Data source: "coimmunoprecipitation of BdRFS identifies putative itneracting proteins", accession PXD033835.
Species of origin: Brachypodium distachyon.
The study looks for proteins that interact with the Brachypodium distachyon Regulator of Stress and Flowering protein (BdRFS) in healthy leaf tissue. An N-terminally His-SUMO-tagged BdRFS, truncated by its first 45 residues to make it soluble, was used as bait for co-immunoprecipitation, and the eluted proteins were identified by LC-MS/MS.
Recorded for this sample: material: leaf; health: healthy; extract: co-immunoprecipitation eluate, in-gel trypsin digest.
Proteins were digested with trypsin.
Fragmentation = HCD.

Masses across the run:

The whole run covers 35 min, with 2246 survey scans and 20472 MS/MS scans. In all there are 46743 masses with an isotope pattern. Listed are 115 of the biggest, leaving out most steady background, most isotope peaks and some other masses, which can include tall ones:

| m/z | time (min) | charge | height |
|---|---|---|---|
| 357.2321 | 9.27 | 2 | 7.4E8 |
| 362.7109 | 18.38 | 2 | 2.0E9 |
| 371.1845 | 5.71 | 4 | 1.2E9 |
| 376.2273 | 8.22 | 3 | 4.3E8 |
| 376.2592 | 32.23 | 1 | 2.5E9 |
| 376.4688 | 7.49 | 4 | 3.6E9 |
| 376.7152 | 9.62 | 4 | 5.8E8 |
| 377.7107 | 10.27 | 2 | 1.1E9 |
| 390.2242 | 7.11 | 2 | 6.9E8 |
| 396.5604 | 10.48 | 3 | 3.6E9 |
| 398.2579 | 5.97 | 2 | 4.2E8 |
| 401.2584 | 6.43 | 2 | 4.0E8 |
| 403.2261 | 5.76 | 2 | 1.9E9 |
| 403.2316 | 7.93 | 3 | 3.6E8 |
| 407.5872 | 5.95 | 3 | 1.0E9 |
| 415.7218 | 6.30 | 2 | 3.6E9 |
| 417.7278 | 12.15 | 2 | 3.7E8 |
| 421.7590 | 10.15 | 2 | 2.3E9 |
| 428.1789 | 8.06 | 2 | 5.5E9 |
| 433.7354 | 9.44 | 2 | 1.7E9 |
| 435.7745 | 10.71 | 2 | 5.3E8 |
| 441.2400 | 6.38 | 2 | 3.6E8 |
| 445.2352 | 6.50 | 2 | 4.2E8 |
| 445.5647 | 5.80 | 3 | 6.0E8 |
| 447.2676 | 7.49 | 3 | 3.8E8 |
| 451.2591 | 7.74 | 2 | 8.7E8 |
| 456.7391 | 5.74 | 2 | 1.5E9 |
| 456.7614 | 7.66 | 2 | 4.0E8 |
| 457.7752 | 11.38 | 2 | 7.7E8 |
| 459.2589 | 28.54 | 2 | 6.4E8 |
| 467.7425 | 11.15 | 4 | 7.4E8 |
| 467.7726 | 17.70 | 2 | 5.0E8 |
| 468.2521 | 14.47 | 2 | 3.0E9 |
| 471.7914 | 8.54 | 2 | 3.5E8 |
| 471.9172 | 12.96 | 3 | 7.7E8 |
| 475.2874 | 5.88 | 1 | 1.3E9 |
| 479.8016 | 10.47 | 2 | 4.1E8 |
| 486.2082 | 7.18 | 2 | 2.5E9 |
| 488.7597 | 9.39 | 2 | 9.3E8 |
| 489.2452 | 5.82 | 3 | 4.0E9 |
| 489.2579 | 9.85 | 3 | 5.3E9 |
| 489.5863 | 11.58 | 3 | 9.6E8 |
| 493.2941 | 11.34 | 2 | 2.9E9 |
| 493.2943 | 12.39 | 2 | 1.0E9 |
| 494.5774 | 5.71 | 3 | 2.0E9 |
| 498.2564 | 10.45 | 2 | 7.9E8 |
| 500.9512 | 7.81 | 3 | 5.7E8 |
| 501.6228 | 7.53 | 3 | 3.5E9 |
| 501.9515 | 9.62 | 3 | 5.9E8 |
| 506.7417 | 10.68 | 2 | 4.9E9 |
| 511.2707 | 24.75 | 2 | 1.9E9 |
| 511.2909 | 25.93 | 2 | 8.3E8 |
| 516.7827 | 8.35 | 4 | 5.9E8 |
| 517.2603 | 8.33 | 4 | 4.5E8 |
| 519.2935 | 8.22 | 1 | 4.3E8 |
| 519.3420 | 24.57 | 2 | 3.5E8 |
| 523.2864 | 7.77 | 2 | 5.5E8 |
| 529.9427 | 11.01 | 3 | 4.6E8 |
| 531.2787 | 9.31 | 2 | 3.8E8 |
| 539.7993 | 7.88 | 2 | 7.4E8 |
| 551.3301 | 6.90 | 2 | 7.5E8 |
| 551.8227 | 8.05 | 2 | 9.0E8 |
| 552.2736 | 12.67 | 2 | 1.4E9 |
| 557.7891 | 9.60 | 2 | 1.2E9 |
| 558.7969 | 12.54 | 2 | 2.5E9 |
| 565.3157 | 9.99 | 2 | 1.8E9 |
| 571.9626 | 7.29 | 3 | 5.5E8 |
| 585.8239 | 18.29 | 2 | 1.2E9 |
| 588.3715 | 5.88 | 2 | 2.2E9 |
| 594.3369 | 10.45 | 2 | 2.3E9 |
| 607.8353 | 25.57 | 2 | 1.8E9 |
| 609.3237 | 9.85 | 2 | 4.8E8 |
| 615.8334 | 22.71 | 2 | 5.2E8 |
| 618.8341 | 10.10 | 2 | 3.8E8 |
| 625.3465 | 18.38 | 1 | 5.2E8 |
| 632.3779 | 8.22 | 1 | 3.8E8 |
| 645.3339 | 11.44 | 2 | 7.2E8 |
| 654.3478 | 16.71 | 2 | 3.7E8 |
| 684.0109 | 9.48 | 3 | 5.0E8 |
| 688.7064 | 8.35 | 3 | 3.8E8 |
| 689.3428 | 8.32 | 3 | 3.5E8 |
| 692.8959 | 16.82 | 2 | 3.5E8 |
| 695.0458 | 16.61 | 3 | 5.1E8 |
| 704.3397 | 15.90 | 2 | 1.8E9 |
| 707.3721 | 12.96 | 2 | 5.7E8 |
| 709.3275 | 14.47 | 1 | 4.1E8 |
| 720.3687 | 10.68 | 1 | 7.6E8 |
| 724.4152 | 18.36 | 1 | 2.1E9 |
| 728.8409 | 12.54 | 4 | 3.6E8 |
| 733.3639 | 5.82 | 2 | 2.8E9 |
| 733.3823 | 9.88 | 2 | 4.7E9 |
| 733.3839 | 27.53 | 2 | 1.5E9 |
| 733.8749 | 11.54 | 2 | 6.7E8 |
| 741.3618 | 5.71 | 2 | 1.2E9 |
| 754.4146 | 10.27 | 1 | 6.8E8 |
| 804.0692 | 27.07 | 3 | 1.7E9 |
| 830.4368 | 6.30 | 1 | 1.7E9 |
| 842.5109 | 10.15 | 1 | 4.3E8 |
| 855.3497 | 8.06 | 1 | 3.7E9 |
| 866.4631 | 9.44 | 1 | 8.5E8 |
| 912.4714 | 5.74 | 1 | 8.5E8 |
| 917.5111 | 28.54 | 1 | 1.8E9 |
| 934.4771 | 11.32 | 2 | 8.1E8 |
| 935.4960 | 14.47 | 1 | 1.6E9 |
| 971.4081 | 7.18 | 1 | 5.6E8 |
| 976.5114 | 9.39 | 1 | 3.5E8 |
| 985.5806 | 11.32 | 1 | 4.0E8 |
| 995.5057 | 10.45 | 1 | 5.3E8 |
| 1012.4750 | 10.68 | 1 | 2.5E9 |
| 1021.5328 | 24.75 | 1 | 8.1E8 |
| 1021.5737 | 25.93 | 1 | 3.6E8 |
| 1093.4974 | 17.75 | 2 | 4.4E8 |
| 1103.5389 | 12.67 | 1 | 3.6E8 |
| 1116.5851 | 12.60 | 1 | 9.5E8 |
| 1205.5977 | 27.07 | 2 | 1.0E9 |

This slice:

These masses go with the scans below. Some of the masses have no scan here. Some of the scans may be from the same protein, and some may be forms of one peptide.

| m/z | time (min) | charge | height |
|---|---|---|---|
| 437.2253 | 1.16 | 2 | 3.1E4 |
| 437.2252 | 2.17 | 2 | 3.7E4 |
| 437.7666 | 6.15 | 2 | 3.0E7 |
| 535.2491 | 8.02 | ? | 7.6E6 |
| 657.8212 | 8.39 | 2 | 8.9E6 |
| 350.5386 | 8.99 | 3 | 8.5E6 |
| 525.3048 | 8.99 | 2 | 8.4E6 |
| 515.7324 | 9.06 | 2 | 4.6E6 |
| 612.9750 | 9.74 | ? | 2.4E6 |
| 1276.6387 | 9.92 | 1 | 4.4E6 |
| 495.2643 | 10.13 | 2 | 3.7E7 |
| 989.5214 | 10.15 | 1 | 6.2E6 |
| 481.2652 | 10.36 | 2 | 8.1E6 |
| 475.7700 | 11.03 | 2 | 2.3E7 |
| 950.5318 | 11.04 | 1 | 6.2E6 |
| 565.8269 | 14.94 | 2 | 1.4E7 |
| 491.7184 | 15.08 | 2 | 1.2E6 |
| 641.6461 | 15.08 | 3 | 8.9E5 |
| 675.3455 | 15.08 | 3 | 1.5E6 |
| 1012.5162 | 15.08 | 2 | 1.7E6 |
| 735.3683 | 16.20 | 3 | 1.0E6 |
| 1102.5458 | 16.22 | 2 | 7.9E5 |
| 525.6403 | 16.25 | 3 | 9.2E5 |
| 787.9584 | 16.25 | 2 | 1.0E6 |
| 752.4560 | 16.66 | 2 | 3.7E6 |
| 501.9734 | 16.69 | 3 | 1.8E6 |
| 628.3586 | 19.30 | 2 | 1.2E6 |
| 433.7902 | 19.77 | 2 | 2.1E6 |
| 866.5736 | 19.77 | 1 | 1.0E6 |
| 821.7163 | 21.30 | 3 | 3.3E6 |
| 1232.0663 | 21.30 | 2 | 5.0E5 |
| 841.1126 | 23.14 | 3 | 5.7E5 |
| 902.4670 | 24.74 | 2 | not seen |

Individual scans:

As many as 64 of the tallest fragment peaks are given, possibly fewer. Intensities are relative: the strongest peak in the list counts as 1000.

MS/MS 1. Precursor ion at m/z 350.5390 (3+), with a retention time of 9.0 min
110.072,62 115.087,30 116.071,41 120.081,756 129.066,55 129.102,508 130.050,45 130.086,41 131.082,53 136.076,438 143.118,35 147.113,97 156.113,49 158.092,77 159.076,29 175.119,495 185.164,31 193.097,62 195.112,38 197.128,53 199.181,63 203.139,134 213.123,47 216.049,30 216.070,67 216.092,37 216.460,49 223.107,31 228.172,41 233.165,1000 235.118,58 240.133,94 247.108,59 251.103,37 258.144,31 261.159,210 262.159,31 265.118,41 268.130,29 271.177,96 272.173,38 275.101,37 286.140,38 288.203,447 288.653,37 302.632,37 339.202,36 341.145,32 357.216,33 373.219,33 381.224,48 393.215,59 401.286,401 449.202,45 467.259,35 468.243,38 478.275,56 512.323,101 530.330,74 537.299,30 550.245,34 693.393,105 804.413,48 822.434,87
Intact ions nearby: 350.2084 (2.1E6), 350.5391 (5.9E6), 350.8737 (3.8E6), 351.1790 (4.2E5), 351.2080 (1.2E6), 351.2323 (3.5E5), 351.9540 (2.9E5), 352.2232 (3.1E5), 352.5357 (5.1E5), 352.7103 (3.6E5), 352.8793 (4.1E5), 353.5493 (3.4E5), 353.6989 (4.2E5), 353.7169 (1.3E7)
Ion assignments:
m/z 136.08: Imm-Y
m/z 158.09: y1-NH3
m/z 175.12: y1
m/z 228.17: b2
m/z 271.18: y2-NH3
m/z 288.20: y2
m/z 339.20: b3-H2O
m/z 357.22: b3
m/z 401.29: y3
m/z 467.26: y7-NH3^2
m/z 512.32: y4-H2O
m/z 530.33: y4
m/z 693.39: y5
m/z 822.43: y6
Plausible peptides:
  VKEYELLR | 0.99
Source protein: 60S ribosomal protein L11 (LOC100843642, A0A2K2D782)

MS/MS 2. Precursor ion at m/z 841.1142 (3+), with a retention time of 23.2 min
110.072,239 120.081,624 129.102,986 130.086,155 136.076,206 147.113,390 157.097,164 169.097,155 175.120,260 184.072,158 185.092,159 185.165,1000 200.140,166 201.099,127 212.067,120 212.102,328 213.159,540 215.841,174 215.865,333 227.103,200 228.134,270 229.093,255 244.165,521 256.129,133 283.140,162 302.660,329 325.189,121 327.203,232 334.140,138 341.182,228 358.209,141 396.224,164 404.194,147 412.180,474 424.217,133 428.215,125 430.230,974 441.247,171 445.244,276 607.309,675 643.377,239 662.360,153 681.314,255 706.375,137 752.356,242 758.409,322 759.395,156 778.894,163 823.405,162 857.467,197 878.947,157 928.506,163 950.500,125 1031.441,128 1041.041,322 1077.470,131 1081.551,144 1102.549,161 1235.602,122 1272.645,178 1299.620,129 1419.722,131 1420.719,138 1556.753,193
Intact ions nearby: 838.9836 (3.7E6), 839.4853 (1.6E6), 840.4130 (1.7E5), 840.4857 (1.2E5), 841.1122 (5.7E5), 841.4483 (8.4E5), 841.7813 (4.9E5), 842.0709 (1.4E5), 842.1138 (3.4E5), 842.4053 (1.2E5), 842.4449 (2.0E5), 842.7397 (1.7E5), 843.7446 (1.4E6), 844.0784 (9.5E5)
Ion assignments:
m/z 110.07: Imm-H
m/z 120.08: Imm-F
m/z 129.10: y1-H2O
m/z 130.09: y1-NH3
m/z 147.11: y1
m/z 185.17: a2
m/z 200.14: int LN-CO
m/z 201.10: int NN-CO
m/z 212.10: int NP
m/z 213.16: b2
m/z 228.13: int LN
m/z 229.09: int NN
m/z 244.17: y2
m/z 325.19: int PNI
m/z 327.20: b3
m/z 341.18: y3-NH3
m/z 358.21: y3
m/z 424.22: b4-NH3
m/z 428.22: y4-NH3
m/z 441.25: b4
m/z 445.24: y4
m/z 643.38: y6
m/z 662.36: int PNITVH
m/z 758.41: y7
m/z 778.89: y14^2
m/z 857.47: y8
m/z 878.95: y16^2
m/z 928.51: y9
m/z 1041.04: y19^2
m/z 1272.65: y12
m/z 1419.72: y13
m/z 1420.72: y13 M+1
m/z 1556.75: y14
Plausible peptides:
  VLNNPNITVHFNTEAVDVVSNPK | 0.90
Source protein: Thioredoxin reductase (LOC100829068, A0A0Q3NCX3)

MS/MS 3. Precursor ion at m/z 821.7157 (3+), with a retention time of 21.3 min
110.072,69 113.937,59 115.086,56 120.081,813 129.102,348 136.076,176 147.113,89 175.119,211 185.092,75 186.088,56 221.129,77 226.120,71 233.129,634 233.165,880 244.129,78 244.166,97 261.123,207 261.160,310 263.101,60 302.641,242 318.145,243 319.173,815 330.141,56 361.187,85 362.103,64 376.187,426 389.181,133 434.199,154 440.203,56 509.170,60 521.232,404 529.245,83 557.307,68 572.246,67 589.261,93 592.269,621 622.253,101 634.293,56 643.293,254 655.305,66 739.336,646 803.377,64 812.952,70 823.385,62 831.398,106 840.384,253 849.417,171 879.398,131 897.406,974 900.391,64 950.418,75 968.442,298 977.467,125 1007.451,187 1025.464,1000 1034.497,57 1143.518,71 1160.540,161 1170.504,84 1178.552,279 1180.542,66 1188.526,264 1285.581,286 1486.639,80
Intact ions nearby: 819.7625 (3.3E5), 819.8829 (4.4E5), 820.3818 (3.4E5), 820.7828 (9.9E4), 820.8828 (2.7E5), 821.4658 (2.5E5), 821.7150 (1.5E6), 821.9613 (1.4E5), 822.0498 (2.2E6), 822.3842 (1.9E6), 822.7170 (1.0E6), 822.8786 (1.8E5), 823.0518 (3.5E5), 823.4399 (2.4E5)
Ion assignments:
m/z 120.08: Imm-F
m/z 136.08: Imm-Y
m/z 175.12: y1
m/z 185.09: int SP
m/z 186.09: int QG
m/z 233.13: int PY-CO
m/z 233.17: a2
m/z 244.13: int DK
m/z 261.12: int PY
m/z 261.16: b2
m/z 263.10: int FD
m/z 318.15: int PYG
m/z 319.17: y3
m/z 330.14: int QGGS
m/z 362.10: int DMD
m/z 376.19: b3
m/z 389.18: int PYGA
m/z 434.20: y4
m/z 440.20: y9-H2O^2
m/z 509.17: int FDMD
m/z 521.23: y5
m/z 592.27: y6
m/z 622.25: b5
m/z 634.29: y13-H2O^2
m/z 643.29: y13^2
m/z 739.34: y7
m/z 803.38: b16-H2O^2
m/z 831.40: b7-H2O
m/z 840.38: y8
m/z 849.42: b7
m/z 879.40: y9-H2O
m/z 897.41: y9
m/z 968.44: y10
m/z 977.47: b8
m/z 1007.45: y11-H2O
m/z 1025.46: y11
m/z 1034.50: b9
m/z 1160.54: b11-H2O
m/z 1178.55: b11
m/z 1188.53: y12
m/z 1285.58: y13
Plausible peptides:
  LFDMDKVQGGSPYGAGTFASDGSR | 0.99
Source protein: NAD(P)H dehydrogenase (quinone) (LOC100829171, I1HSC0)

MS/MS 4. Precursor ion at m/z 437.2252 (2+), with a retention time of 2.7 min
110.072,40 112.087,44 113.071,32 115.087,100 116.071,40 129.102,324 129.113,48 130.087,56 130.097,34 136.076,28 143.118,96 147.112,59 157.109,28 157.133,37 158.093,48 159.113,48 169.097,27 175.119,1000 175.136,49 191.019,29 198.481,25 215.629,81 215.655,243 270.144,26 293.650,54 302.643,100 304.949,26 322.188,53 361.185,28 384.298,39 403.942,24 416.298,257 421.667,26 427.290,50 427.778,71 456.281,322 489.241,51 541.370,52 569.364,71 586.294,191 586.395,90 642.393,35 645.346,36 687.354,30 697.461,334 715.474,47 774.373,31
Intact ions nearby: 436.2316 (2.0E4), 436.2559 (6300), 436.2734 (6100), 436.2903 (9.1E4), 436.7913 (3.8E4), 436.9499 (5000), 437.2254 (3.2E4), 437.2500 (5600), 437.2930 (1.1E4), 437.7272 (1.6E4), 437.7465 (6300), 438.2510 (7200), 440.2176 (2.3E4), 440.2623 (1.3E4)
Ion assignments:
m/z 112.09: Imm-R-NH3
m/z 129.11: Imm-R
m/z 157.11: y1-H2O
m/z 158.09: y1-NH3
m/z 159.11: a2
m/z 169.10: b2-H2O
m/z 175.12: y1
m/z 270.14: b3-H2O
m/z 293.65: y5^2
m/z 361.19: y3
m/z 489.24: y4
m/z 586.29: y5
m/z 774.37: y7
Plausible peptides:
  VSTPQADR | 0.95
Source protein: Large ribosomal subunit protein uL18c (LOC100822205, I1GLD7)

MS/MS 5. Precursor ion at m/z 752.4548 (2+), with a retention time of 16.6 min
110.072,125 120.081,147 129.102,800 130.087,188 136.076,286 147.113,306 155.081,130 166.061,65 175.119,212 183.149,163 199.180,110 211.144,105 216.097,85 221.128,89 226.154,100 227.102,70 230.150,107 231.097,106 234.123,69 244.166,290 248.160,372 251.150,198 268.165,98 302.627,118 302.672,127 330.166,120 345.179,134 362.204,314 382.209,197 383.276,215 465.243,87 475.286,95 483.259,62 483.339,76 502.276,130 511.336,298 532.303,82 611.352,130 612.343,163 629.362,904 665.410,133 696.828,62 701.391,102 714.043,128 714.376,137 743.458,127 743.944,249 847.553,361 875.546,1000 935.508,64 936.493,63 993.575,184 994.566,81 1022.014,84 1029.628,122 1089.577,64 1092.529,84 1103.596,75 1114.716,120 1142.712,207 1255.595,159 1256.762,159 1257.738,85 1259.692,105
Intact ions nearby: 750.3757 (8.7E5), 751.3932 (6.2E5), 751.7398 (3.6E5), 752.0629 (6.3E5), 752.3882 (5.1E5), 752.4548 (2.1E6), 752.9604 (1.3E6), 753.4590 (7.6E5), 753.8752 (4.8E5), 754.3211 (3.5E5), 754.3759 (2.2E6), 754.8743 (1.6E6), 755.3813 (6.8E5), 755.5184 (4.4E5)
Ion assignments:
m/z 129.10: y1-H2O
m/z 130.09: y1-NH3
m/z 147.11: y1
m/z 155.08: int PG
m/z 183.15: int PL-CO
m/z 199.18: a2
m/z 211.14: int PL
m/z 216.10: int NT
m/z 230.15: y2-H2O
m/z 248.16: y2
m/z 268.17: int GPL
m/z 345.18: y3-NH3
m/z 362.20: y3
m/z 382.21: int PGLN
m/z 383.28: b3
m/z 475.29: y4
m/z 483.26: int PGLNT
m/z 483.34: a4
m/z 511.34: b4
m/z 532.30: y5
m/z 611.35: y6-H2O
m/z 612.34: y6-NH3
m/z 629.36: y6
m/z 665.41: b6
m/z 743.46: precursor-H2O^2
m/z 743.94: precursor-NH3^2
m/z 847.55: a8
m/z 875.55: b8
m/z 993.58: y10
m/z 1029.63: b10
m/z 1114.72: a11
m/z 1142.71: b11
m/z 1256.76: b12
Plausible peptides:
  ILRQPGPLPGLNTK | 0.99
Source protein: lactoylglutathione lyase (LOC100838011, I1I0X2)

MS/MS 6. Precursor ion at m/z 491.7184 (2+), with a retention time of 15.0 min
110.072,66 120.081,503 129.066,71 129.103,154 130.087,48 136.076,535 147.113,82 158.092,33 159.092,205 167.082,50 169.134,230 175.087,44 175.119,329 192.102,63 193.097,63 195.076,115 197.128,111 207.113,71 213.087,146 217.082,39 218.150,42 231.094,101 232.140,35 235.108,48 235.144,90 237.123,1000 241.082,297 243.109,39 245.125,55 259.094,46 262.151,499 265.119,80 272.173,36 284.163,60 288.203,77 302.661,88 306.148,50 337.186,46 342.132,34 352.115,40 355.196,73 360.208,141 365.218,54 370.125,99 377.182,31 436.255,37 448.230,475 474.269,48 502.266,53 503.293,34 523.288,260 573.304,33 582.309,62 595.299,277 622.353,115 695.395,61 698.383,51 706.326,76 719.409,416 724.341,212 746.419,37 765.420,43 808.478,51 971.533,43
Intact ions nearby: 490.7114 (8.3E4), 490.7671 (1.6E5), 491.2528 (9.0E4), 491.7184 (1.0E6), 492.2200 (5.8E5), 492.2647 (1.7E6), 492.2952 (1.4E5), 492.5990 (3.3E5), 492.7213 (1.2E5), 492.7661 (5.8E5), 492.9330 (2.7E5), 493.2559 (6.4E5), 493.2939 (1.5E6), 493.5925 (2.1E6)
Ion assignments:
m/z 120.08: Imm-F
m/z 158.09: y1-NH3
m/z 159.09: Imm-W
m/z 175.12: y1
m/z 241.08: b2-H2O
m/z 245.13: y2-NH3
m/z 259.09: b2
m/z 262.15: y2
m/z 370.13: b3-H2O
m/z 448.23: y3
m/z 595.30: y4
m/z 706.33: y5-H2O
m/z 724.34: y5
Plausible peptides:
  EEEFWSR | 0.99
Source protein: Thioredoxin reductase (LOC100829068, A0A0Q3NCX3)

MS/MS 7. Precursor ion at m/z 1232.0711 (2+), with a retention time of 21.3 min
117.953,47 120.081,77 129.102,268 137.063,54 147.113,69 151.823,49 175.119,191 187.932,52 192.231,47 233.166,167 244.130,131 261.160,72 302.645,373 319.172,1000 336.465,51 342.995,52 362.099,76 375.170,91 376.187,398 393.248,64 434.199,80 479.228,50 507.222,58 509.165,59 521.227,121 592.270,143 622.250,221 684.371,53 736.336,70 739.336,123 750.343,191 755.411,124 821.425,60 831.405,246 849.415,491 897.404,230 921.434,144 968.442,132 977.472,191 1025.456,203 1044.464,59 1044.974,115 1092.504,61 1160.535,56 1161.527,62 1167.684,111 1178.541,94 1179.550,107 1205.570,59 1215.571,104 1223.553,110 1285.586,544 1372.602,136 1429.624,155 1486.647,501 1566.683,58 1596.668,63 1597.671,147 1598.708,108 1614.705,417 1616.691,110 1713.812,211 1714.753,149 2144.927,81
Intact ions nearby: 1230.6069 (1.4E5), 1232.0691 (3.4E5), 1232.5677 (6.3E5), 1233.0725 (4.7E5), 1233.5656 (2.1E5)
The same neutral mass as scan 3, at another charge and at about the same time. Shared peaks include scan 3's y4, y5, y6, y7, y9, y10, y11 and y13.
Ion assignments:
m/z 120.08: Imm-F
m/z 175.12: y1
m/z 233.17: a2
m/z 244.13: int DK
m/z 261.16: b2
m/z 319.17: y3
m/z 362.10: int DMD
m/z 375.17: int MDK
m/z 376.19: b3
m/z 434.20: y4
m/z 479.23: a4
m/z 507.22: b4
m/z 509.17: int FDMD
m/z 521.23: y5
m/z 592.27: y6
m/z 622.25: b5
m/z 739.34: y7
m/z 750.34: b6
m/z 831.41: b7-H2O
m/z 849.42: b7
m/z 897.40: y9
m/z 921.43: y19^2
m/z 968.44: y10
m/z 977.47: b8
m/z 1025.46: y11
m/z 1044.46: y21^2
m/z 1044.97: y21^2 M+1
m/z 1092.50: b22-H2O^2
m/z 1160.54: b11-H2O
m/z 1161.53: b11-NH3
m/z 1178.54: b11
m/z 1179.55: b11 M+1
m/z 1223.55: precursor-NH3^2
m/z 1285.59: y13
m/z 1372.60: y14
m/z 1429.62: y15
m/z 1486.65: y16
m/z 1597.67: y17-NH3
m/z 1614.71: y17
m/z 1713.81: y18
m/z 2144.93: b21
Plausible peptides:
  LFDMDKVQGGSPYGAGTFASDGSR | 0.99
Source protein: NAD(P)H dehydrogenase (quinone) (LOC100829171, I1HSC0)

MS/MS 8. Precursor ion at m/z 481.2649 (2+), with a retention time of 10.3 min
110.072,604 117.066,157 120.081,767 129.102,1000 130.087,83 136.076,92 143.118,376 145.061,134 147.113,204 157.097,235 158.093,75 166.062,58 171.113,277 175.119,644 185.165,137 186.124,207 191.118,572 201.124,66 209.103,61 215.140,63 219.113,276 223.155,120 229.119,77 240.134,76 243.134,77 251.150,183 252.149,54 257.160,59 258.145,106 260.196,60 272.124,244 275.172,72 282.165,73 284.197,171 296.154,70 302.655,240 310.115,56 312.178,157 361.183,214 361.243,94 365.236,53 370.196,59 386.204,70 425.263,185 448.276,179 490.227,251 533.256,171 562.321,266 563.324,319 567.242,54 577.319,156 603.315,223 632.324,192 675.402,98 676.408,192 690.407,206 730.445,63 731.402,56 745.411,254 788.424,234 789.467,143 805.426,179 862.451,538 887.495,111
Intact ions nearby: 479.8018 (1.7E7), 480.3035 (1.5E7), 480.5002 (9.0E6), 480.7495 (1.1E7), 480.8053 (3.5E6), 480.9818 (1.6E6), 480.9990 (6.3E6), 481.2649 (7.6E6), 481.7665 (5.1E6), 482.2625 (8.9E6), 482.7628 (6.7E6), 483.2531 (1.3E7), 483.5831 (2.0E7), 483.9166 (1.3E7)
Ion assignments:
m/z 129.10: a2
m/z 130.09: y1-NH3
m/z 147.11: y1
m/z 157.10: b2
m/z 260.20: y2
m/z 272.12: b3
m/z 361.24: y3
m/z 448.28: y4
m/z 577.32: y5
m/z 690.41: y6
m/z 805.43: y7
m/z 862.45: y8
Plausible peptides:
  VGDLESTIK | 0.99
Source protein: lactoylglutathione lyase (LOC100838011, I1I0X2)

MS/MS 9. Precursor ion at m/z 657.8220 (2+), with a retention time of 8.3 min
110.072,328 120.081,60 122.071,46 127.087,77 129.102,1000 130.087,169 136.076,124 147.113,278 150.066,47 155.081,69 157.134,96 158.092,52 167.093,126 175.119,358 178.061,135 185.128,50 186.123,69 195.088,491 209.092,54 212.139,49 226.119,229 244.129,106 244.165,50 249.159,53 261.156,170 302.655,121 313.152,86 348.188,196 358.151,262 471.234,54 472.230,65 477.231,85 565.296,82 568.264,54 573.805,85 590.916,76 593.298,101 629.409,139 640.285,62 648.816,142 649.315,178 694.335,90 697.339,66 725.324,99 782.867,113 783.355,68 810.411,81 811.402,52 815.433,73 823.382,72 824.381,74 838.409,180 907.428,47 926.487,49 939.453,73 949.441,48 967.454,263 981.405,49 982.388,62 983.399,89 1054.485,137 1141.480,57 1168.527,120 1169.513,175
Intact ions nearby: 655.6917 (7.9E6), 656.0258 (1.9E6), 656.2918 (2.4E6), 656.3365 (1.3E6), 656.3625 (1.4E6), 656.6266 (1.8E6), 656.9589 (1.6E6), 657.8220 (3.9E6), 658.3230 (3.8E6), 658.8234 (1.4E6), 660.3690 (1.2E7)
Ion assignments:
m/z 120.08: Imm-F
m/z 129.10: y1-H2O
m/z 130.09: y1-NH3
m/z 136.08: Imm-Y
m/z 147.11: y1
m/z 244.13: y2-NH3
m/z 261.16: y2
m/z 348.19: y3
m/z 477.23: y4
m/z 593.30: y9^2
m/z 648.82: precursor-H2O^2
m/z 649.32: precursor-H2O^2 M+1
m/z 725.32: b5
m/z 810.41: a6
m/z 838.41: b6
m/z 939.45: a7
m/z 949.44: b7-H2O
m/z 967.45: b7
m/z 1054.49: b8
m/z 1168.53: b9
Plausible peptides:
  EYREFIESNK | 0.99
Source protein: Thioredoxin reductase (LOC100829068, A0A0Q3NCX3)

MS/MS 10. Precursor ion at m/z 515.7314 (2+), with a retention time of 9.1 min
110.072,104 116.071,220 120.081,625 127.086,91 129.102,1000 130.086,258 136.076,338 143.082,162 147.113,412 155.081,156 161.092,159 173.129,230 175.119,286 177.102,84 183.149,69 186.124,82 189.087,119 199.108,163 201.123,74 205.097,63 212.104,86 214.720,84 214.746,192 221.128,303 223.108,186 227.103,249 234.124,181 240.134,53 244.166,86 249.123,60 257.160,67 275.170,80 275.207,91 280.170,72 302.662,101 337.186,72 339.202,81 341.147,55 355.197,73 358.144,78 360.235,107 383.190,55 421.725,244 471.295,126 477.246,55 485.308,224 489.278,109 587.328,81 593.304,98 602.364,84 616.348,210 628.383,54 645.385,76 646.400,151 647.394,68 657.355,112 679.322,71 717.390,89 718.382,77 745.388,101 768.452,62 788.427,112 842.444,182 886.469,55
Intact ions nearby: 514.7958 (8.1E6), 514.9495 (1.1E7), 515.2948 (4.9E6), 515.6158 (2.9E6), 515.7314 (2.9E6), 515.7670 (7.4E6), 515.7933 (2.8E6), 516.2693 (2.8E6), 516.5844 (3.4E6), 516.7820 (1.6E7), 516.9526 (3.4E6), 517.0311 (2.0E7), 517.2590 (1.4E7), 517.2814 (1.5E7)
Ion assignments:
m/z 120.08: Imm-F
m/z 129.10: y1-H2O
m/z 130.09: y1-NH3
m/z 147.11: y1
m/z 177.10: a2
m/z 205.10: b2
m/z 477.25: y4
m/z 679.32: y6
Plausible peptides:
  FGM[+15.9949]MAAQMK | 0.85
  FGMM[+15.9949]AAQMK | 0.10
These differ only in where the modification sits.
Source protein: NAD(P)H dehydrogenase (quinone) (LOC100829171, I1HSC0)
Likely interfering peptide: KSVGDLGPADLEGKR, 3+, precursor 514.62. Ions: y1 175.12, y3 360.24, y4 489.28, y5 602.36, b7 657.36, y6 717.39, y7 788.43

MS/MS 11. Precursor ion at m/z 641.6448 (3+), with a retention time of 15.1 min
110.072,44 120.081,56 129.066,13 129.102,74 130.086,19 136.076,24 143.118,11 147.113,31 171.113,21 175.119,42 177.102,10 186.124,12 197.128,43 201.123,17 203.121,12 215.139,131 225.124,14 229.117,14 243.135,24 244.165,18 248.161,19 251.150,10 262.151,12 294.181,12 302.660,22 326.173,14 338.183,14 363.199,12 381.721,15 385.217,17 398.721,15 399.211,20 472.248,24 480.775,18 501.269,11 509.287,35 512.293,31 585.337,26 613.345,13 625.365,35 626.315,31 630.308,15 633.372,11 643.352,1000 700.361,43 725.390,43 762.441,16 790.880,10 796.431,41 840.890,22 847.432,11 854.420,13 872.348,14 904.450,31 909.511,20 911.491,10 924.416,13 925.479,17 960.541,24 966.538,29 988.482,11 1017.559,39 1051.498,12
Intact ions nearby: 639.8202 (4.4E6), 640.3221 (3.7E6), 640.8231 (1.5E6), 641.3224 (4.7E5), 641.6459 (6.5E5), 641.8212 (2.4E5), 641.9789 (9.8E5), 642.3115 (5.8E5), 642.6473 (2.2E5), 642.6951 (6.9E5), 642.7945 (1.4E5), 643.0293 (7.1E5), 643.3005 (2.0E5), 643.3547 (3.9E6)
Ion assignments:
m/z 110.07: Imm-H
m/z 120.08: Imm-F
m/z 129.10: y1-H2O
m/z 130.09: y1-NH3
m/z 147.11: y1
m/z 215.14: a2
m/z 225.12: b2-H2O
m/z 243.14: b2
m/z 248.16: y2
m/z 326.17: b3-H2O
m/z 338.18: int LSH
m/z 363.20: b7-H2O^2
m/z 385.22: y3
m/z 472.25: y4
m/z 585.34: y5
m/z 626.32: b6-H2O
m/z 700.36: y6
m/z 725.39: b7-H2O
m/z 840.89: y15^2
m/z 847.43: y7
m/z 854.42: b8-H2O
m/z 904.45: y8
m/z 1051.50: y9
Plausible peptides:
  EITGKDVEM[+15.9949]GFDLSHTK | 0.99
Source protein: Thioredoxin reductase (LOC100829068, A0A0Q3NCX3)

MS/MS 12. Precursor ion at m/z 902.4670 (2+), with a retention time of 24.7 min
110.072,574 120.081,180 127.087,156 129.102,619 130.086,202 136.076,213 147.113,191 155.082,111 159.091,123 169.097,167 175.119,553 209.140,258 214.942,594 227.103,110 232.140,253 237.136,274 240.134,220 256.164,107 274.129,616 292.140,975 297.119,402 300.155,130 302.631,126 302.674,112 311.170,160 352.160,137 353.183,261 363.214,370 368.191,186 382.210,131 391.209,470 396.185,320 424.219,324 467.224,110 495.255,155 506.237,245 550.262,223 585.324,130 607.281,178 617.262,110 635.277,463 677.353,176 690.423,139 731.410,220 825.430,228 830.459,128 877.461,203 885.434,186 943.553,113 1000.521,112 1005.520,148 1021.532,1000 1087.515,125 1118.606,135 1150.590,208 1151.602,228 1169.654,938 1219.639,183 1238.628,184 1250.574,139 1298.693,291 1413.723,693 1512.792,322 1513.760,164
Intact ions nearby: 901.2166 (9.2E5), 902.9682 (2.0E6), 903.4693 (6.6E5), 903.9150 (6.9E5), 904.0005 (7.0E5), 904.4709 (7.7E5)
Ion assignments:
m/z 110.07: Imm-H
m/z 127.09: a2
m/z 155.08: b2
m/z 175.12: y1
m/z 209.14: int HV-CO
m/z 227.10: int EP
m/z 232.14: y2
m/z 237.14: int HV
m/z 274.13: b3-H2O
m/z 292.14: b3
m/z 352.16: int HVD
m/z 363.21: a4
m/z 391.21: b4
m/z 506.24: b5
m/z 585.32: y11^2
m/z 607.28: a6
m/z 617.26: b6-H2O
m/z 635.28: b6
m/z 731.41: y7
m/z 825.43: y15^2
m/z 943.55: y9
m/z 1169.65: y11
m/z 1298.69: y12
m/z 1413.72: y13
m/z 1512.79: y14
Plausible peptides:
  GPHVDEPELVSALVEGR | 0.99
Source protein: Uncharacterized protein (LOC100831724, A0A0Q3IBX7)

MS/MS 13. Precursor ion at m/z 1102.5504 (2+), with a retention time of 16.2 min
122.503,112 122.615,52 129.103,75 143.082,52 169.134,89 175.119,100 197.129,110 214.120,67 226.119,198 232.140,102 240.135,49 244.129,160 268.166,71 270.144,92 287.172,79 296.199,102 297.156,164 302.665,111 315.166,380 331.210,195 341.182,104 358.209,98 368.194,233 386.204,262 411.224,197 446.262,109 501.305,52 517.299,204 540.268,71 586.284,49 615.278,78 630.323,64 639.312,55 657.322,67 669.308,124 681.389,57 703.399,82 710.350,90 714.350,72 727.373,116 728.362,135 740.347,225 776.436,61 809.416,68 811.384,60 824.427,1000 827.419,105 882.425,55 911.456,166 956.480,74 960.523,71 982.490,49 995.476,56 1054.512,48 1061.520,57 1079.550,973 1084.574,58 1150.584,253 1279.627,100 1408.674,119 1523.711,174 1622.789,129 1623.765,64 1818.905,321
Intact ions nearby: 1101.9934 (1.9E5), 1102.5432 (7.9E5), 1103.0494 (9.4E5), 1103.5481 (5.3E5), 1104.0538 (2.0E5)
Ion assignments:
m/z 143.08: int AA
m/z 169.13: int PV-CO
m/z 175.12: y1
m/z 197.13: int PV
m/z 214.12: int AAA
m/z 226.12: b3-H2O
m/z 232.14: y2
m/z 240.14: int AAP
m/z 244.13: b3
m/z 268.17: int APV
m/z 287.17: a4
m/z 296.20: int PVV
m/z 297.16: b4-H2O
m/z 315.17: b4
m/z 331.21: y3
m/z 358.21: a5
m/z 368.19: b5-H2O
m/z 386.20: b5
m/z 411.22: int PVVD
m/z 540.27: int PVVDE
m/z 630.32: y6
m/z 669.31: int PVVDEE
m/z 681.39: b8
m/z 710.35: y7-NH3
m/z 727.37: y7
m/z 824.43: y8
m/z 911.46: y9
m/z 982.49: y10
m/z 1054.51: b11
m/z 1079.55: y11
m/z 1150.58: y12
m/z 1279.63: y13
m/z 1408.67: y14
m/z 1523.71: y15
m/z 1622.79: y16
m/z 1818.91: y18
Plausible peptides:
  ATAAAPVVDEEAPASPPPSDVGR | 0.99
Source protein: Thioredoxin reductase (LOC100829068, A0A0Q3NCX3)

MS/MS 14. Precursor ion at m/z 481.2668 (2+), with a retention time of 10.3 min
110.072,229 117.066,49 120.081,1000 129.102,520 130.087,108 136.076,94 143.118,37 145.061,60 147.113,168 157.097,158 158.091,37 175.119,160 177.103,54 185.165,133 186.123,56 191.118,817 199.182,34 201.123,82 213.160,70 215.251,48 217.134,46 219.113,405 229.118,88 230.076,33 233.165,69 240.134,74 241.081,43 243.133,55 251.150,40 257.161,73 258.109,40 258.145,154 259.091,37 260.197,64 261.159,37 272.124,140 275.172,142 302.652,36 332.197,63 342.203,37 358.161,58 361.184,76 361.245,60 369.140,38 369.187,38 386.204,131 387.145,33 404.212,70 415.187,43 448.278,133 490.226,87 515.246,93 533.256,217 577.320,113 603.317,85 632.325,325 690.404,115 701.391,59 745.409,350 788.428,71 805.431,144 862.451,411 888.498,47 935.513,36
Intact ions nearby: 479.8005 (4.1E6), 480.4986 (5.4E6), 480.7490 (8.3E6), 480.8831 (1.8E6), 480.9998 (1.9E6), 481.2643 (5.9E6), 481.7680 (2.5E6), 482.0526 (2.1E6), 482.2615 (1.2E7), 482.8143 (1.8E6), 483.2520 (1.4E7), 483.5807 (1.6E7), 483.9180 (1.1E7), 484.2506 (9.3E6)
The same precursor as scan 8 and at about the same time. Shared peaks include that scan's y1, y2, y3, y4, y5, y6, y7 and y8.
Ion assignments:
m/z 129.10: a2
m/z 130.09: y1-NH3
m/z 147.11: y1
m/z 157.10: b2
m/z 260.20: y2
m/z 272.12: b3
m/z 358.16: int DLE
m/z 361.25: y3
m/z 448.28: y4
m/z 577.32: y5
m/z 690.40: y6
m/z 805.43: y7
m/z 862.45: y8
Plausible peptides:
  VGDLESTIK | 0.99
Source protein: lactoylglutathione lyase (LOC100838011, I1I0X2)

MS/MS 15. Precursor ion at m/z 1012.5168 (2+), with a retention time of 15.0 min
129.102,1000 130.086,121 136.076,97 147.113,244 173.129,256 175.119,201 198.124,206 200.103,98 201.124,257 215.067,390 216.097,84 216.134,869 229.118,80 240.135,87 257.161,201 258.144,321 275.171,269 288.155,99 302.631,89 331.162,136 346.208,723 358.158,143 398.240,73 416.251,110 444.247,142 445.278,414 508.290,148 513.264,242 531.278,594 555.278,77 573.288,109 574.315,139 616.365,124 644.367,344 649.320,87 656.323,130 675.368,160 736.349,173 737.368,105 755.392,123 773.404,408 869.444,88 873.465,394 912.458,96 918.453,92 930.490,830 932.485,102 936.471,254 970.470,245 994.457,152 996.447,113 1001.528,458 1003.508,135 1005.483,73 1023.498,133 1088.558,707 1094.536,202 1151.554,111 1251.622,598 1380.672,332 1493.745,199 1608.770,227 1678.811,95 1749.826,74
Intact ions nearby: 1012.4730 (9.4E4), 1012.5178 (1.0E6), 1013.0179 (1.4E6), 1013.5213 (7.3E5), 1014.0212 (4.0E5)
Ion assignments:
m/z 129.10: y1-H2O
m/z 130.09: y1-NH3
m/z 136.08: Imm-Y
m/z 147.11: y1
m/z 173.13: a2
m/z 198.12: int SK-H2O
m/z 200.10: int AQ
m/z 201.12: b2
m/z 216.10: int SAG
m/z 216.13: int SK
m/z 229.12: int DL
m/z 257.16: y2-H2O
m/z 258.14: y2-NH3
m/z 275.17: y2
m/z 288.16: b3
m/z 331.16: int SKD
m/z 346.21: y3
m/z 358.16: int DLE
m/z 398.24: b4-H2O
m/z 416.25: b4
m/z 444.25: int LSKD
m/z 445.28: y4
m/z 513.26: b5-H2O
m/z 531.28: b5
m/z 574.32: y5
m/z 616.37: a6
m/z 644.37: b6
m/z 675.37: y6
m/z 755.39: b7-H2O
m/z 773.40: b7
m/z 873.47: y8
m/z 912.46: y17^2
m/z 918.45: b8-H2O
m/z 930.49: y9
m/z 936.47: b8
m/z 1001.53: y10
m/z 1003.51: precursor-H2O^2
m/z 1005.48: b9-H2O
m/z 1023.50: b9
m/z 1088.56: y11
m/z 1094.54: b10
m/z 1151.55: b11
m/z 1251.62: y12
m/z 1380.67: y13
m/z 1493.75: y14
m/z 1608.77: y15
m/z 1678.81: b16
Plausible peptides:
  SLSKDLEYSAGPTTEVAQK | 0.99
Source protein: Large ribosomal subunit protein uL18c (LOC100822205, I1GLD7)

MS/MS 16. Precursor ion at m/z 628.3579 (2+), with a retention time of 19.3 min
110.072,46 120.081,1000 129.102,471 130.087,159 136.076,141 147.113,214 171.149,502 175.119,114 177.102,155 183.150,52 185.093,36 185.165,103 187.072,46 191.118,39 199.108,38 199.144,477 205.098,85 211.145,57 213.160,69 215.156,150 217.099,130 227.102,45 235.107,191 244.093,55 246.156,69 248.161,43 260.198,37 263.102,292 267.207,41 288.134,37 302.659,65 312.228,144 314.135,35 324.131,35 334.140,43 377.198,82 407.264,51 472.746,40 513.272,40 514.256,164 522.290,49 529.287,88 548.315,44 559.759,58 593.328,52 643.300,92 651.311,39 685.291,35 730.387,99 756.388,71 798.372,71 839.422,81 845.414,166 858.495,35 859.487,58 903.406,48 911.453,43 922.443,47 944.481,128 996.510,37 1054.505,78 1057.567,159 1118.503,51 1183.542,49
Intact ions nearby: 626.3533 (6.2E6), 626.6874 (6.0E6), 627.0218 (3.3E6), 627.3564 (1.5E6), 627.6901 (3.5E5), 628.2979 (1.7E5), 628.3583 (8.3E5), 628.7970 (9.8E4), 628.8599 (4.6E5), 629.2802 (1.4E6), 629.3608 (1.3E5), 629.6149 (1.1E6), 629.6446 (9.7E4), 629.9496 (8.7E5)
Ion assignments:
m/z 110.07: Imm-H
m/z 120.08: Imm-F
m/z 129.10: y1-H2O
m/z 130.09: y1-NH3
m/z 147.11: y1
m/z 171.15: a2
m/z 185.17: int VL-CO
m/z 187.07: int AD
m/z 199.14: b2
m/z 213.16: int VL
m/z 235.11: int DF-CO
m/z 260.20: y2
m/z 263.10: int DF
m/z 312.23: b3
m/z 324.13: int DHA
m/z 334.14: int ADF
m/z 407.26: y3
m/z 472.75: y8^2
m/z 522.29: y4
m/z 529.29: y9^2
m/z 593.33: y5
m/z 730.39: y6
m/z 845.41: y7
m/z 944.48: y8
m/z 996.51: b9
m/z 1057.57: y9
Plausible peptides:
  VVLVDHADFLK | 0.99
Source protein: lactoylglutathione lyase (LOC100838011, I1I0X2)

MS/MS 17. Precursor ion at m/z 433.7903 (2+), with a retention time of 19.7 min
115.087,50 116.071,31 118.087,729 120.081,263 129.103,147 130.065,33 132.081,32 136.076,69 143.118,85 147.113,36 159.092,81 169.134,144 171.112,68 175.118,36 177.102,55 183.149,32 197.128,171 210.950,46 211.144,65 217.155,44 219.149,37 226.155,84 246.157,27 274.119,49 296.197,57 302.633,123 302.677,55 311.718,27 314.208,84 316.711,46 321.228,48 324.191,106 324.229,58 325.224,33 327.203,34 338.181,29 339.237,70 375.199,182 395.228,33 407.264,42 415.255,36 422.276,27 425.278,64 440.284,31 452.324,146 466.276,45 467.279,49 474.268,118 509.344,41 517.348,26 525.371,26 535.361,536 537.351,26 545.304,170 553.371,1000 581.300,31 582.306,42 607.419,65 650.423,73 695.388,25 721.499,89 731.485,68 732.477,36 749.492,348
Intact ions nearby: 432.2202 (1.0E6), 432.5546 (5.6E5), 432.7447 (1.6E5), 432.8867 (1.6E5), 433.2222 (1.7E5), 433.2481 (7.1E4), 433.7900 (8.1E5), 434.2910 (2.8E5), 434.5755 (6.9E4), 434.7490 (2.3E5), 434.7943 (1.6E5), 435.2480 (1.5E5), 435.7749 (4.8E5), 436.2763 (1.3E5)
Ion assignments:
m/z 118.09: y1
m/z 169.13: int PV-CO
m/z 183.15: int PL-CO
m/z 197.13: int PV
m/z 211.14: int PL
m/z 217.16: y2
m/z 226.16: b2
m/z 296.20: y3-H2O
m/z 314.21: y3
m/z 316.71: b6-H2O^2
m/z 321.23: b3-H2O
m/z 324.23: int PLL
m/z 339.24: b3
m/z 415.26: y4
m/z 425.28: precursor-NH3^2
m/z 452.32: b4
m/z 535.36: b5-H2O
m/z 553.37: b5
m/z 650.42: b6
m/z 721.50: a7
m/z 731.49: b7-H2O
m/z 749.49: b7
Plausible peptides:
  KPLLTPVV | 0.99
Source protein: Uncharacterized protein (LOC100831724, A0A0Q3IBX7)

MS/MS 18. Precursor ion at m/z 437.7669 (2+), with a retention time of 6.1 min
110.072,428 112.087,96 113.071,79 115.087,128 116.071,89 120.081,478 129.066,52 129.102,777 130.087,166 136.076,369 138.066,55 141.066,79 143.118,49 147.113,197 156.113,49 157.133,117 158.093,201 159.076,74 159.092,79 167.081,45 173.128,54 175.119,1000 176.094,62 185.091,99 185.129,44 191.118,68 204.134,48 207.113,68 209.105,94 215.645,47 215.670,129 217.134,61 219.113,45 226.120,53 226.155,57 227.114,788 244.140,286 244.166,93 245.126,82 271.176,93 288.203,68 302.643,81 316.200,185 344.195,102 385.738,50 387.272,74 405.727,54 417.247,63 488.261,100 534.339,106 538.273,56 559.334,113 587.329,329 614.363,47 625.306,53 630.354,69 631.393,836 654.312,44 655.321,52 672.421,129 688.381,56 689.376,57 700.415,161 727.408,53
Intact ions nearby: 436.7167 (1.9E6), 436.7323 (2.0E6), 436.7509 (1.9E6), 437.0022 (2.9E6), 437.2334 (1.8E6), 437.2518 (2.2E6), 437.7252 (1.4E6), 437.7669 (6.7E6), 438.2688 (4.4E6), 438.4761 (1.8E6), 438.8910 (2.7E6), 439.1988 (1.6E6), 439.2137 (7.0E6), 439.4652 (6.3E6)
Ion assignments:
m/z 112.09: Imm-R-NH3
m/z 120.08: Imm-F
m/z 158.09: y1-NH3
m/z 175.12: y1
m/z 217.13: int PF-CO
m/z 227.11: b2-NH3
m/z 244.14: b2
m/z 245.13: int PF
m/z 271.18: y2-NH3
m/z 288.20: y2
m/z 316.20: y5^2
m/z 344.20: int PFV
m/z 385.74: y6-NH3^2
m/z 387.27: y3
m/z 488.26: b4
m/z 534.34: y4
m/z 559.33: a5
m/z 587.33: b5
m/z 614.36: y5-NH3
m/z 631.39: y5
m/z 672.42: a6
m/z 700.42: b6
Plausible peptides:
  SRPFVIR | 0.98
Source protein: Thioredoxin reductase (LOC100829068, A0A0Q3NCX3)

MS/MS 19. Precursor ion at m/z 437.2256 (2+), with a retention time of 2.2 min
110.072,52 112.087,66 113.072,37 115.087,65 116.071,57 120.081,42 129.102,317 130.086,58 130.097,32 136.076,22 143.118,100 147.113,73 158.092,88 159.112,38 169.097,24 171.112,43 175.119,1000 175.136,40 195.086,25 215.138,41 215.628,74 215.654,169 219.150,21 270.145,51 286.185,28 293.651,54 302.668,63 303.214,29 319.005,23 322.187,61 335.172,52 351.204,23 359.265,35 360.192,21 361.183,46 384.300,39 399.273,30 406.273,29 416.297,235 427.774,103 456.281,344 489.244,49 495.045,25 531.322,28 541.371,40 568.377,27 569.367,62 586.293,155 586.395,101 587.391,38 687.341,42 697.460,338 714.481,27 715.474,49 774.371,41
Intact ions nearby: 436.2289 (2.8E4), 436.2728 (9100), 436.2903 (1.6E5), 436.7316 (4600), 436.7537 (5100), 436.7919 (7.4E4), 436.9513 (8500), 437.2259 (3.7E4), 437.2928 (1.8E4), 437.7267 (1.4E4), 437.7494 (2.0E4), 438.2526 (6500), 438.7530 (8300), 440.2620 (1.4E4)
The same precursor as scan 4. Shared peaks include that scan's y1, y3, y4, y5, y5^2 and y7.
Ion assignments:
m/z 112.09: Imm-R-NH3
m/z 158.09: y1-NH3
m/z 159.11: a2
m/z 169.10: b2-H2O
m/z 175.12: y1
m/z 270.15: b3-H2O
m/z 293.65: y5^2
m/z 335.17: y6-H2O^2
m/z 361.18: y3
m/z 489.24: y4
m/z 586.29: y5
m/z 687.34: y6
m/z 774.37: y7
Plausible peptides:
  VSTPQADR | 0.95
Source protein: Large ribosomal subunit protein uL18c (LOC100822205, I1GLD7)

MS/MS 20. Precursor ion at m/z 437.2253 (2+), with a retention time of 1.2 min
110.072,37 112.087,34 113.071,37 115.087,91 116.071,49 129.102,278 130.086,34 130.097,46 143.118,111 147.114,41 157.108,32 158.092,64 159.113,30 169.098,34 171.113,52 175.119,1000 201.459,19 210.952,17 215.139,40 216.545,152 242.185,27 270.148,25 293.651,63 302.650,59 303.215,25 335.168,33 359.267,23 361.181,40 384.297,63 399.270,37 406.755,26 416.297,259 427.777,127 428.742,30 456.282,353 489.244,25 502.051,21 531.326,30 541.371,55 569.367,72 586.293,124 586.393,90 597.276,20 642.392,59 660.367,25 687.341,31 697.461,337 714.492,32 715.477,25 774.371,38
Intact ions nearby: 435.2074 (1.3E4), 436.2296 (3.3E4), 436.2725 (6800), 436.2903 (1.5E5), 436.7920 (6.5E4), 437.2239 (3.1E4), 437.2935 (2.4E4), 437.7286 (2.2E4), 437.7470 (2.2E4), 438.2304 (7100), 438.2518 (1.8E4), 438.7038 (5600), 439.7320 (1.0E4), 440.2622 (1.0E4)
The same precursor as scan 4, but 2 min earlier. Shared peaks include that scan's y1, y3, y4, y5, y5^2 and y7.
Ion assignments:
m/z 112.09: Imm-R-NH3
m/z 157.11: y1-H2O
m/z 158.09: y1-NH3
m/z 159.11: a2
m/z 169.10: b2-H2O
m/z 175.12: y1
m/z 270.15: b3-H2O
m/z 293.65: y5^2
m/z 335.17: y6-H2O^2
m/z 361.18: y3
m/z 489.24: y4
m/z 586.29: y5
m/z 687.34: y6
m/z 774.37: y7
Plausible peptides:
  VSTPQADR | 0.95
Source protein: Large ribosomal subunit protein uL18c (LOC100822205, I1GLD7)

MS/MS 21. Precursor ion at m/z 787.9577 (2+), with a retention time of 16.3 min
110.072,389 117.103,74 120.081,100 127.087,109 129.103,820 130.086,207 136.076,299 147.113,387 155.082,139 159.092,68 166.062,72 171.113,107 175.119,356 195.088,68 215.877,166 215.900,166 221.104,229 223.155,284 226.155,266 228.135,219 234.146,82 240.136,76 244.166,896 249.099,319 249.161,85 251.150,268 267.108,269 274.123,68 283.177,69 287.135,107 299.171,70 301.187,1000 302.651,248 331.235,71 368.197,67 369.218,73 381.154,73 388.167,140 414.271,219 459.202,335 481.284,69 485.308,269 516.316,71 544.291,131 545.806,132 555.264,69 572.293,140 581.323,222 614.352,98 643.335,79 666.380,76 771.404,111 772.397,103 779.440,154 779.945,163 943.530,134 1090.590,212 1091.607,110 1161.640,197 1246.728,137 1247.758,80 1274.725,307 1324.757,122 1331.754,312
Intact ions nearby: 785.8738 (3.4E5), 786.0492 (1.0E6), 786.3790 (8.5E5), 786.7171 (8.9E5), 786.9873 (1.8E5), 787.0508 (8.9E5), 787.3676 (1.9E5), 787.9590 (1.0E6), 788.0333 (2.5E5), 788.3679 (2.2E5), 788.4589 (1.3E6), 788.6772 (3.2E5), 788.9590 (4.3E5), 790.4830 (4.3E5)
Ion assignments:
m/z 110.07: Imm-H
m/z 127.09: int GP-CO
m/z 129.10: y1-H2O
m/z 130.09: y1-NH3
m/z 147.11: y1
m/z 155.08: int GP
m/z 171.11: int LG
m/z 223.16: a2
m/z 226.16: y2-H2O
m/z 244.17: y2
m/z 251.15: b2
m/z 283.18: y3-H2O
m/z 301.19: y3
m/z 414.27: y4
m/z 481.28: b8^2
m/z 485.31: y5
m/z 545.81: b9^2
m/z 581.32: b10^2
m/z 614.35: y6
m/z 666.38: b12^2
m/z 779.44: precursor-NH3^2
m/z 779.95: precursor-NH3^2 M+1
m/z 1090.59: b9
m/z 1161.64: b10
m/z 1246.73: a11
m/z 1274.73: b11
m/z 1324.76: y12
m/z 1331.75: b12
Plausible peptides:
  HIVNREVIEALGPK | 0.99
Source protein: Uncharacterized protein (LOC100831724, A0A0Q3IBX7)

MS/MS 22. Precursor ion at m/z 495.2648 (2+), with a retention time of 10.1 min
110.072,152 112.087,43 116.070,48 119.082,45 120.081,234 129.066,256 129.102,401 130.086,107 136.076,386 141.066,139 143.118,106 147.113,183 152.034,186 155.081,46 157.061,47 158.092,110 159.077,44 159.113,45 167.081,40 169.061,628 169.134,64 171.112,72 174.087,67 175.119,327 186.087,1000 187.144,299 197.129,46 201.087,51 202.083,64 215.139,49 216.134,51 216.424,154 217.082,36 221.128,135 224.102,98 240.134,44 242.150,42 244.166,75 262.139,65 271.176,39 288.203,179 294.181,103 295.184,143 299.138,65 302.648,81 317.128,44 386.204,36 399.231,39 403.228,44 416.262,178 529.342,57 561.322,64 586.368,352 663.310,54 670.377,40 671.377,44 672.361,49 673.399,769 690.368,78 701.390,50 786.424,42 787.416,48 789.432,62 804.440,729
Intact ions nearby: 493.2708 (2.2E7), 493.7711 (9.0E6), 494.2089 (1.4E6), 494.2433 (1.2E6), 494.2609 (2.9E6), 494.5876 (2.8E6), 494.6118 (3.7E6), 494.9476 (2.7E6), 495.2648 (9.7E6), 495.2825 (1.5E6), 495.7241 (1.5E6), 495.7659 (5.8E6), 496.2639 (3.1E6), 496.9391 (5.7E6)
Ion assignments:
m/z 112.09: Imm-R-NH3
m/z 143.12: int GI-CO
m/z 158.09: a2
m/z 169.06: b2-NH3
m/z 171.11: int GI
m/z 175.12: y1
m/z 186.09: b2
m/z 242.15: int IQ
m/z 271.18: y2-NH3
m/z 288.20: y2
m/z 317.13: b3
m/z 386.20: int SGIQ
m/z 399.23: y3-NH3
m/z 416.26: y3
m/z 529.34: y4
m/z 586.37: y5
m/z 673.40: y6
m/z 786.42: y7-H2O
m/z 787.42: y7-NH3
m/z 804.44: y7
Plausible peptides:
  GQMSGIQLR | 0.99
Source protein: Thioredoxin reductase (LOC100829068, A0A0Q3NCX3)

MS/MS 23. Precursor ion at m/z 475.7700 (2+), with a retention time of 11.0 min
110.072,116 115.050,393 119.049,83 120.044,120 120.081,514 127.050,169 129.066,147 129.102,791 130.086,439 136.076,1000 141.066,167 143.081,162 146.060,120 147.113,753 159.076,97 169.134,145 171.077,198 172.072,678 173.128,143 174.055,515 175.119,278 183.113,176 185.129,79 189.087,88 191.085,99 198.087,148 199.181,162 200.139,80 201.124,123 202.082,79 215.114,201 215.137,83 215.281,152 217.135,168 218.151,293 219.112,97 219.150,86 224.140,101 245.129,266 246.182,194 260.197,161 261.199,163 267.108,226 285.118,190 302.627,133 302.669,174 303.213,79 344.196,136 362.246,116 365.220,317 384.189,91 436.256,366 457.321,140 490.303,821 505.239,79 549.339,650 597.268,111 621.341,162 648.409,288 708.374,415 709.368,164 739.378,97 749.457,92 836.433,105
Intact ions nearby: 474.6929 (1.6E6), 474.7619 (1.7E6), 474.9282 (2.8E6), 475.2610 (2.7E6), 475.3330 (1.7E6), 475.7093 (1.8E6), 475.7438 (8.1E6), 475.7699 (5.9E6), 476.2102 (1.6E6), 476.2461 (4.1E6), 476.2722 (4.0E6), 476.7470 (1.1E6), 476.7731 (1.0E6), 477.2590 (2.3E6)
Ion assignments:
m/z 115.05: b2
m/z 120.08: Imm-F
m/z 129.10: y1-H2O
m/z 130.09: y1-NH3
m/z 147.11: y1
m/z 200.14: y2-H2O
m/z 201.12: y2-NH3
m/z 202.08: b3
m/z 218.15: y2
m/z 285.12: b4-H2O
m/z 365.22: y3
m/z 384.19: b5-H2O
m/z 436.26: y4
m/z 549.34: y5
m/z 648.41: y6
m/z 749.46: y7
Plausible peptides:
  GGSTVIAFAK | 0.99
Source protein: lactoylglutathione lyase (LOC100838011, I1I0X2)

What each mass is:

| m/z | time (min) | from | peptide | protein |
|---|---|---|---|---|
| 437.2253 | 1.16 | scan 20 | VSTPQADR | Large ribosomal subunit protein uL18c (I1GLD7) |
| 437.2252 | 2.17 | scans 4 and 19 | VSTPQADR | Large ribosomal subunit protein uL18c (I1GLD7) |
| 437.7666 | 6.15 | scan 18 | SRPFVIR | Thioredoxin reductase (A0A0Q3NCX3) |
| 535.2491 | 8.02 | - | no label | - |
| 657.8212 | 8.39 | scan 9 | EYREFIESNK | Thioredoxin reductase (A0A0Q3NCX3) |
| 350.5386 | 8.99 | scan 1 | VKEYELLR | 60S ribosomal protein L11 (A0A2K2D782) |
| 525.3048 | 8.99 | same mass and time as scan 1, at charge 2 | VKEYELLR | 60S ribosomal protein L11 (A0A2K2D782) |
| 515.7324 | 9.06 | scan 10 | FGM[+15.9949]MAAQMK (site uncertain) | NAD(P)H dehydrogenase (quinone) (I1HSC0) |
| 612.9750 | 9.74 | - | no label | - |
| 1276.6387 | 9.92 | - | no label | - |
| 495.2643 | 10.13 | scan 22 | GQMSGIQLR | Thioredoxin reductase (A0A0Q3NCX3) |
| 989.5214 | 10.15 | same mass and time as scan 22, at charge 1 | GQMSGIQLR | Thioredoxin reductase (A0A0Q3NCX3) |
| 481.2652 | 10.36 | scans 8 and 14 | VGDLESTIK | lactoylglutathione lyase (I1I0X2) |
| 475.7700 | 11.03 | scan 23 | GGSTVIAFAK | lactoylglutathione lyase (I1I0X2) |
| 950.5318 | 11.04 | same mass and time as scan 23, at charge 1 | GGSTVIAFAK | lactoylglutathione lyase (I1I0X2) |
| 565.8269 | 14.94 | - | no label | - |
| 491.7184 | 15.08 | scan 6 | EEEFWSR | Thioredoxin reductase (A0A0Q3NCX3) |
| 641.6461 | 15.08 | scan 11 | EITGKDVEM[+15.9949]GFDLSHTK | Thioredoxin reductase (A0A0Q3NCX3) |
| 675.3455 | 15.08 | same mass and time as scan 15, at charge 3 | SLSKDLEYSAGPTTEVAQK | Large ribosomal subunit protein uL18c (I1GLD7) |
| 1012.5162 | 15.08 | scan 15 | SLSKDLEYSAGPTTEVAQK | Large ribosomal subunit protein uL18c (I1GLD7) |
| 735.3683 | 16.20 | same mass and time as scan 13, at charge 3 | ATAAAPVVDEEAPASPPPSDVGR | Thioredoxin reductase (A0A0Q3NCX3) |
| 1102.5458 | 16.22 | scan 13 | ATAAAPVVDEEAPASPPPSDVGR | Thioredoxin reductase (A0A0Q3NCX3) |
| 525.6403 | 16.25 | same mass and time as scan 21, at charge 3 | HIVNREVIEALGPK | Uncharacterized protein (A0A0Q3IBX7) |
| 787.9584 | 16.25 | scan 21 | HIVNREVIEALGPK | Uncharacterized protein (A0A0Q3IBX7) |
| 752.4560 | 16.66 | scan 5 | ILRQPGPLPGLNTK | lactoylglutathione lyase (I1I0X2) |
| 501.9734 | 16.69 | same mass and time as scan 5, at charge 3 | ILRQPGPLPGLNTK | lactoylglutathione lyase (I1I0X2) |
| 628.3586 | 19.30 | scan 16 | VVLVDHADFLK | lactoylglutathione lyase (I1I0X2) |
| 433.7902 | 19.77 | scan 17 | KPLLTPVV | Uncharacterized protein (A0A0Q3IBX7) |
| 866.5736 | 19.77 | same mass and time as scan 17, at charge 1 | KPLLTPVV | Uncharacterized protein (A0A0Q3IBX7) |
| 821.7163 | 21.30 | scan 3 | LFDMDKVQGGSPYGAGTFASDGSR | NAD(P)H dehydrogenase (quinone) (I1HSC0) |
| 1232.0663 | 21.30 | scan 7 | LFDMDKVQGGSPYGAGTFASDGSR | NAD(P)H dehydrogenase (quinone) (I1HSC0) |
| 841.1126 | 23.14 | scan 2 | VLNNPNITVHFNTEAVDVVSNPK | Thioredoxin reductase (A0A0Q3NCX3) |
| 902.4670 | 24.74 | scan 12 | GPHVDEPELVSALVEGR | Uncharacterized protein (A0A0Q3IBX7) |

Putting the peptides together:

- Scans 2, 6, 9, 11, 13, 18 and 22: 7 peptides of Thioredoxin reductase (LOC100829068, A0A0Q3NCX3). These scans cover residues 53-75, 167-173, 200-206, 268-299, 405-421 and 514-523 of its 523 residues.
- Scans 3, 7 and 10: 2 peptides of NAD(P)H dehydrogenase (quinone) (LOC100829171, I1HSC0). These scans cover residues 82-90 and 152-175 of its 203 residues.
- Scans 4, 15, 19 and 20: 2 peptides of Large ribosomal subunit protein uL18c (LOC100822205, I1GLD7). These scans cover residues 49-56 and 107-125 of its 169 residues.
- Scans 5, 8, 14, 16 and 23: 4 peptides of lactoylglutathione lyase (LOC100838011, I1I0X2). These scans cover residues 32-40, 128-137, 253-266 and 278-288 of its 291 residues.
- Scans 12, 17 and 21: 3 peptides of Uncharacterized protein (LOC100831724, A0A0Q3IBX7). These scans cover residues 214-227, 236-252 and 309-316 of its 316 residues.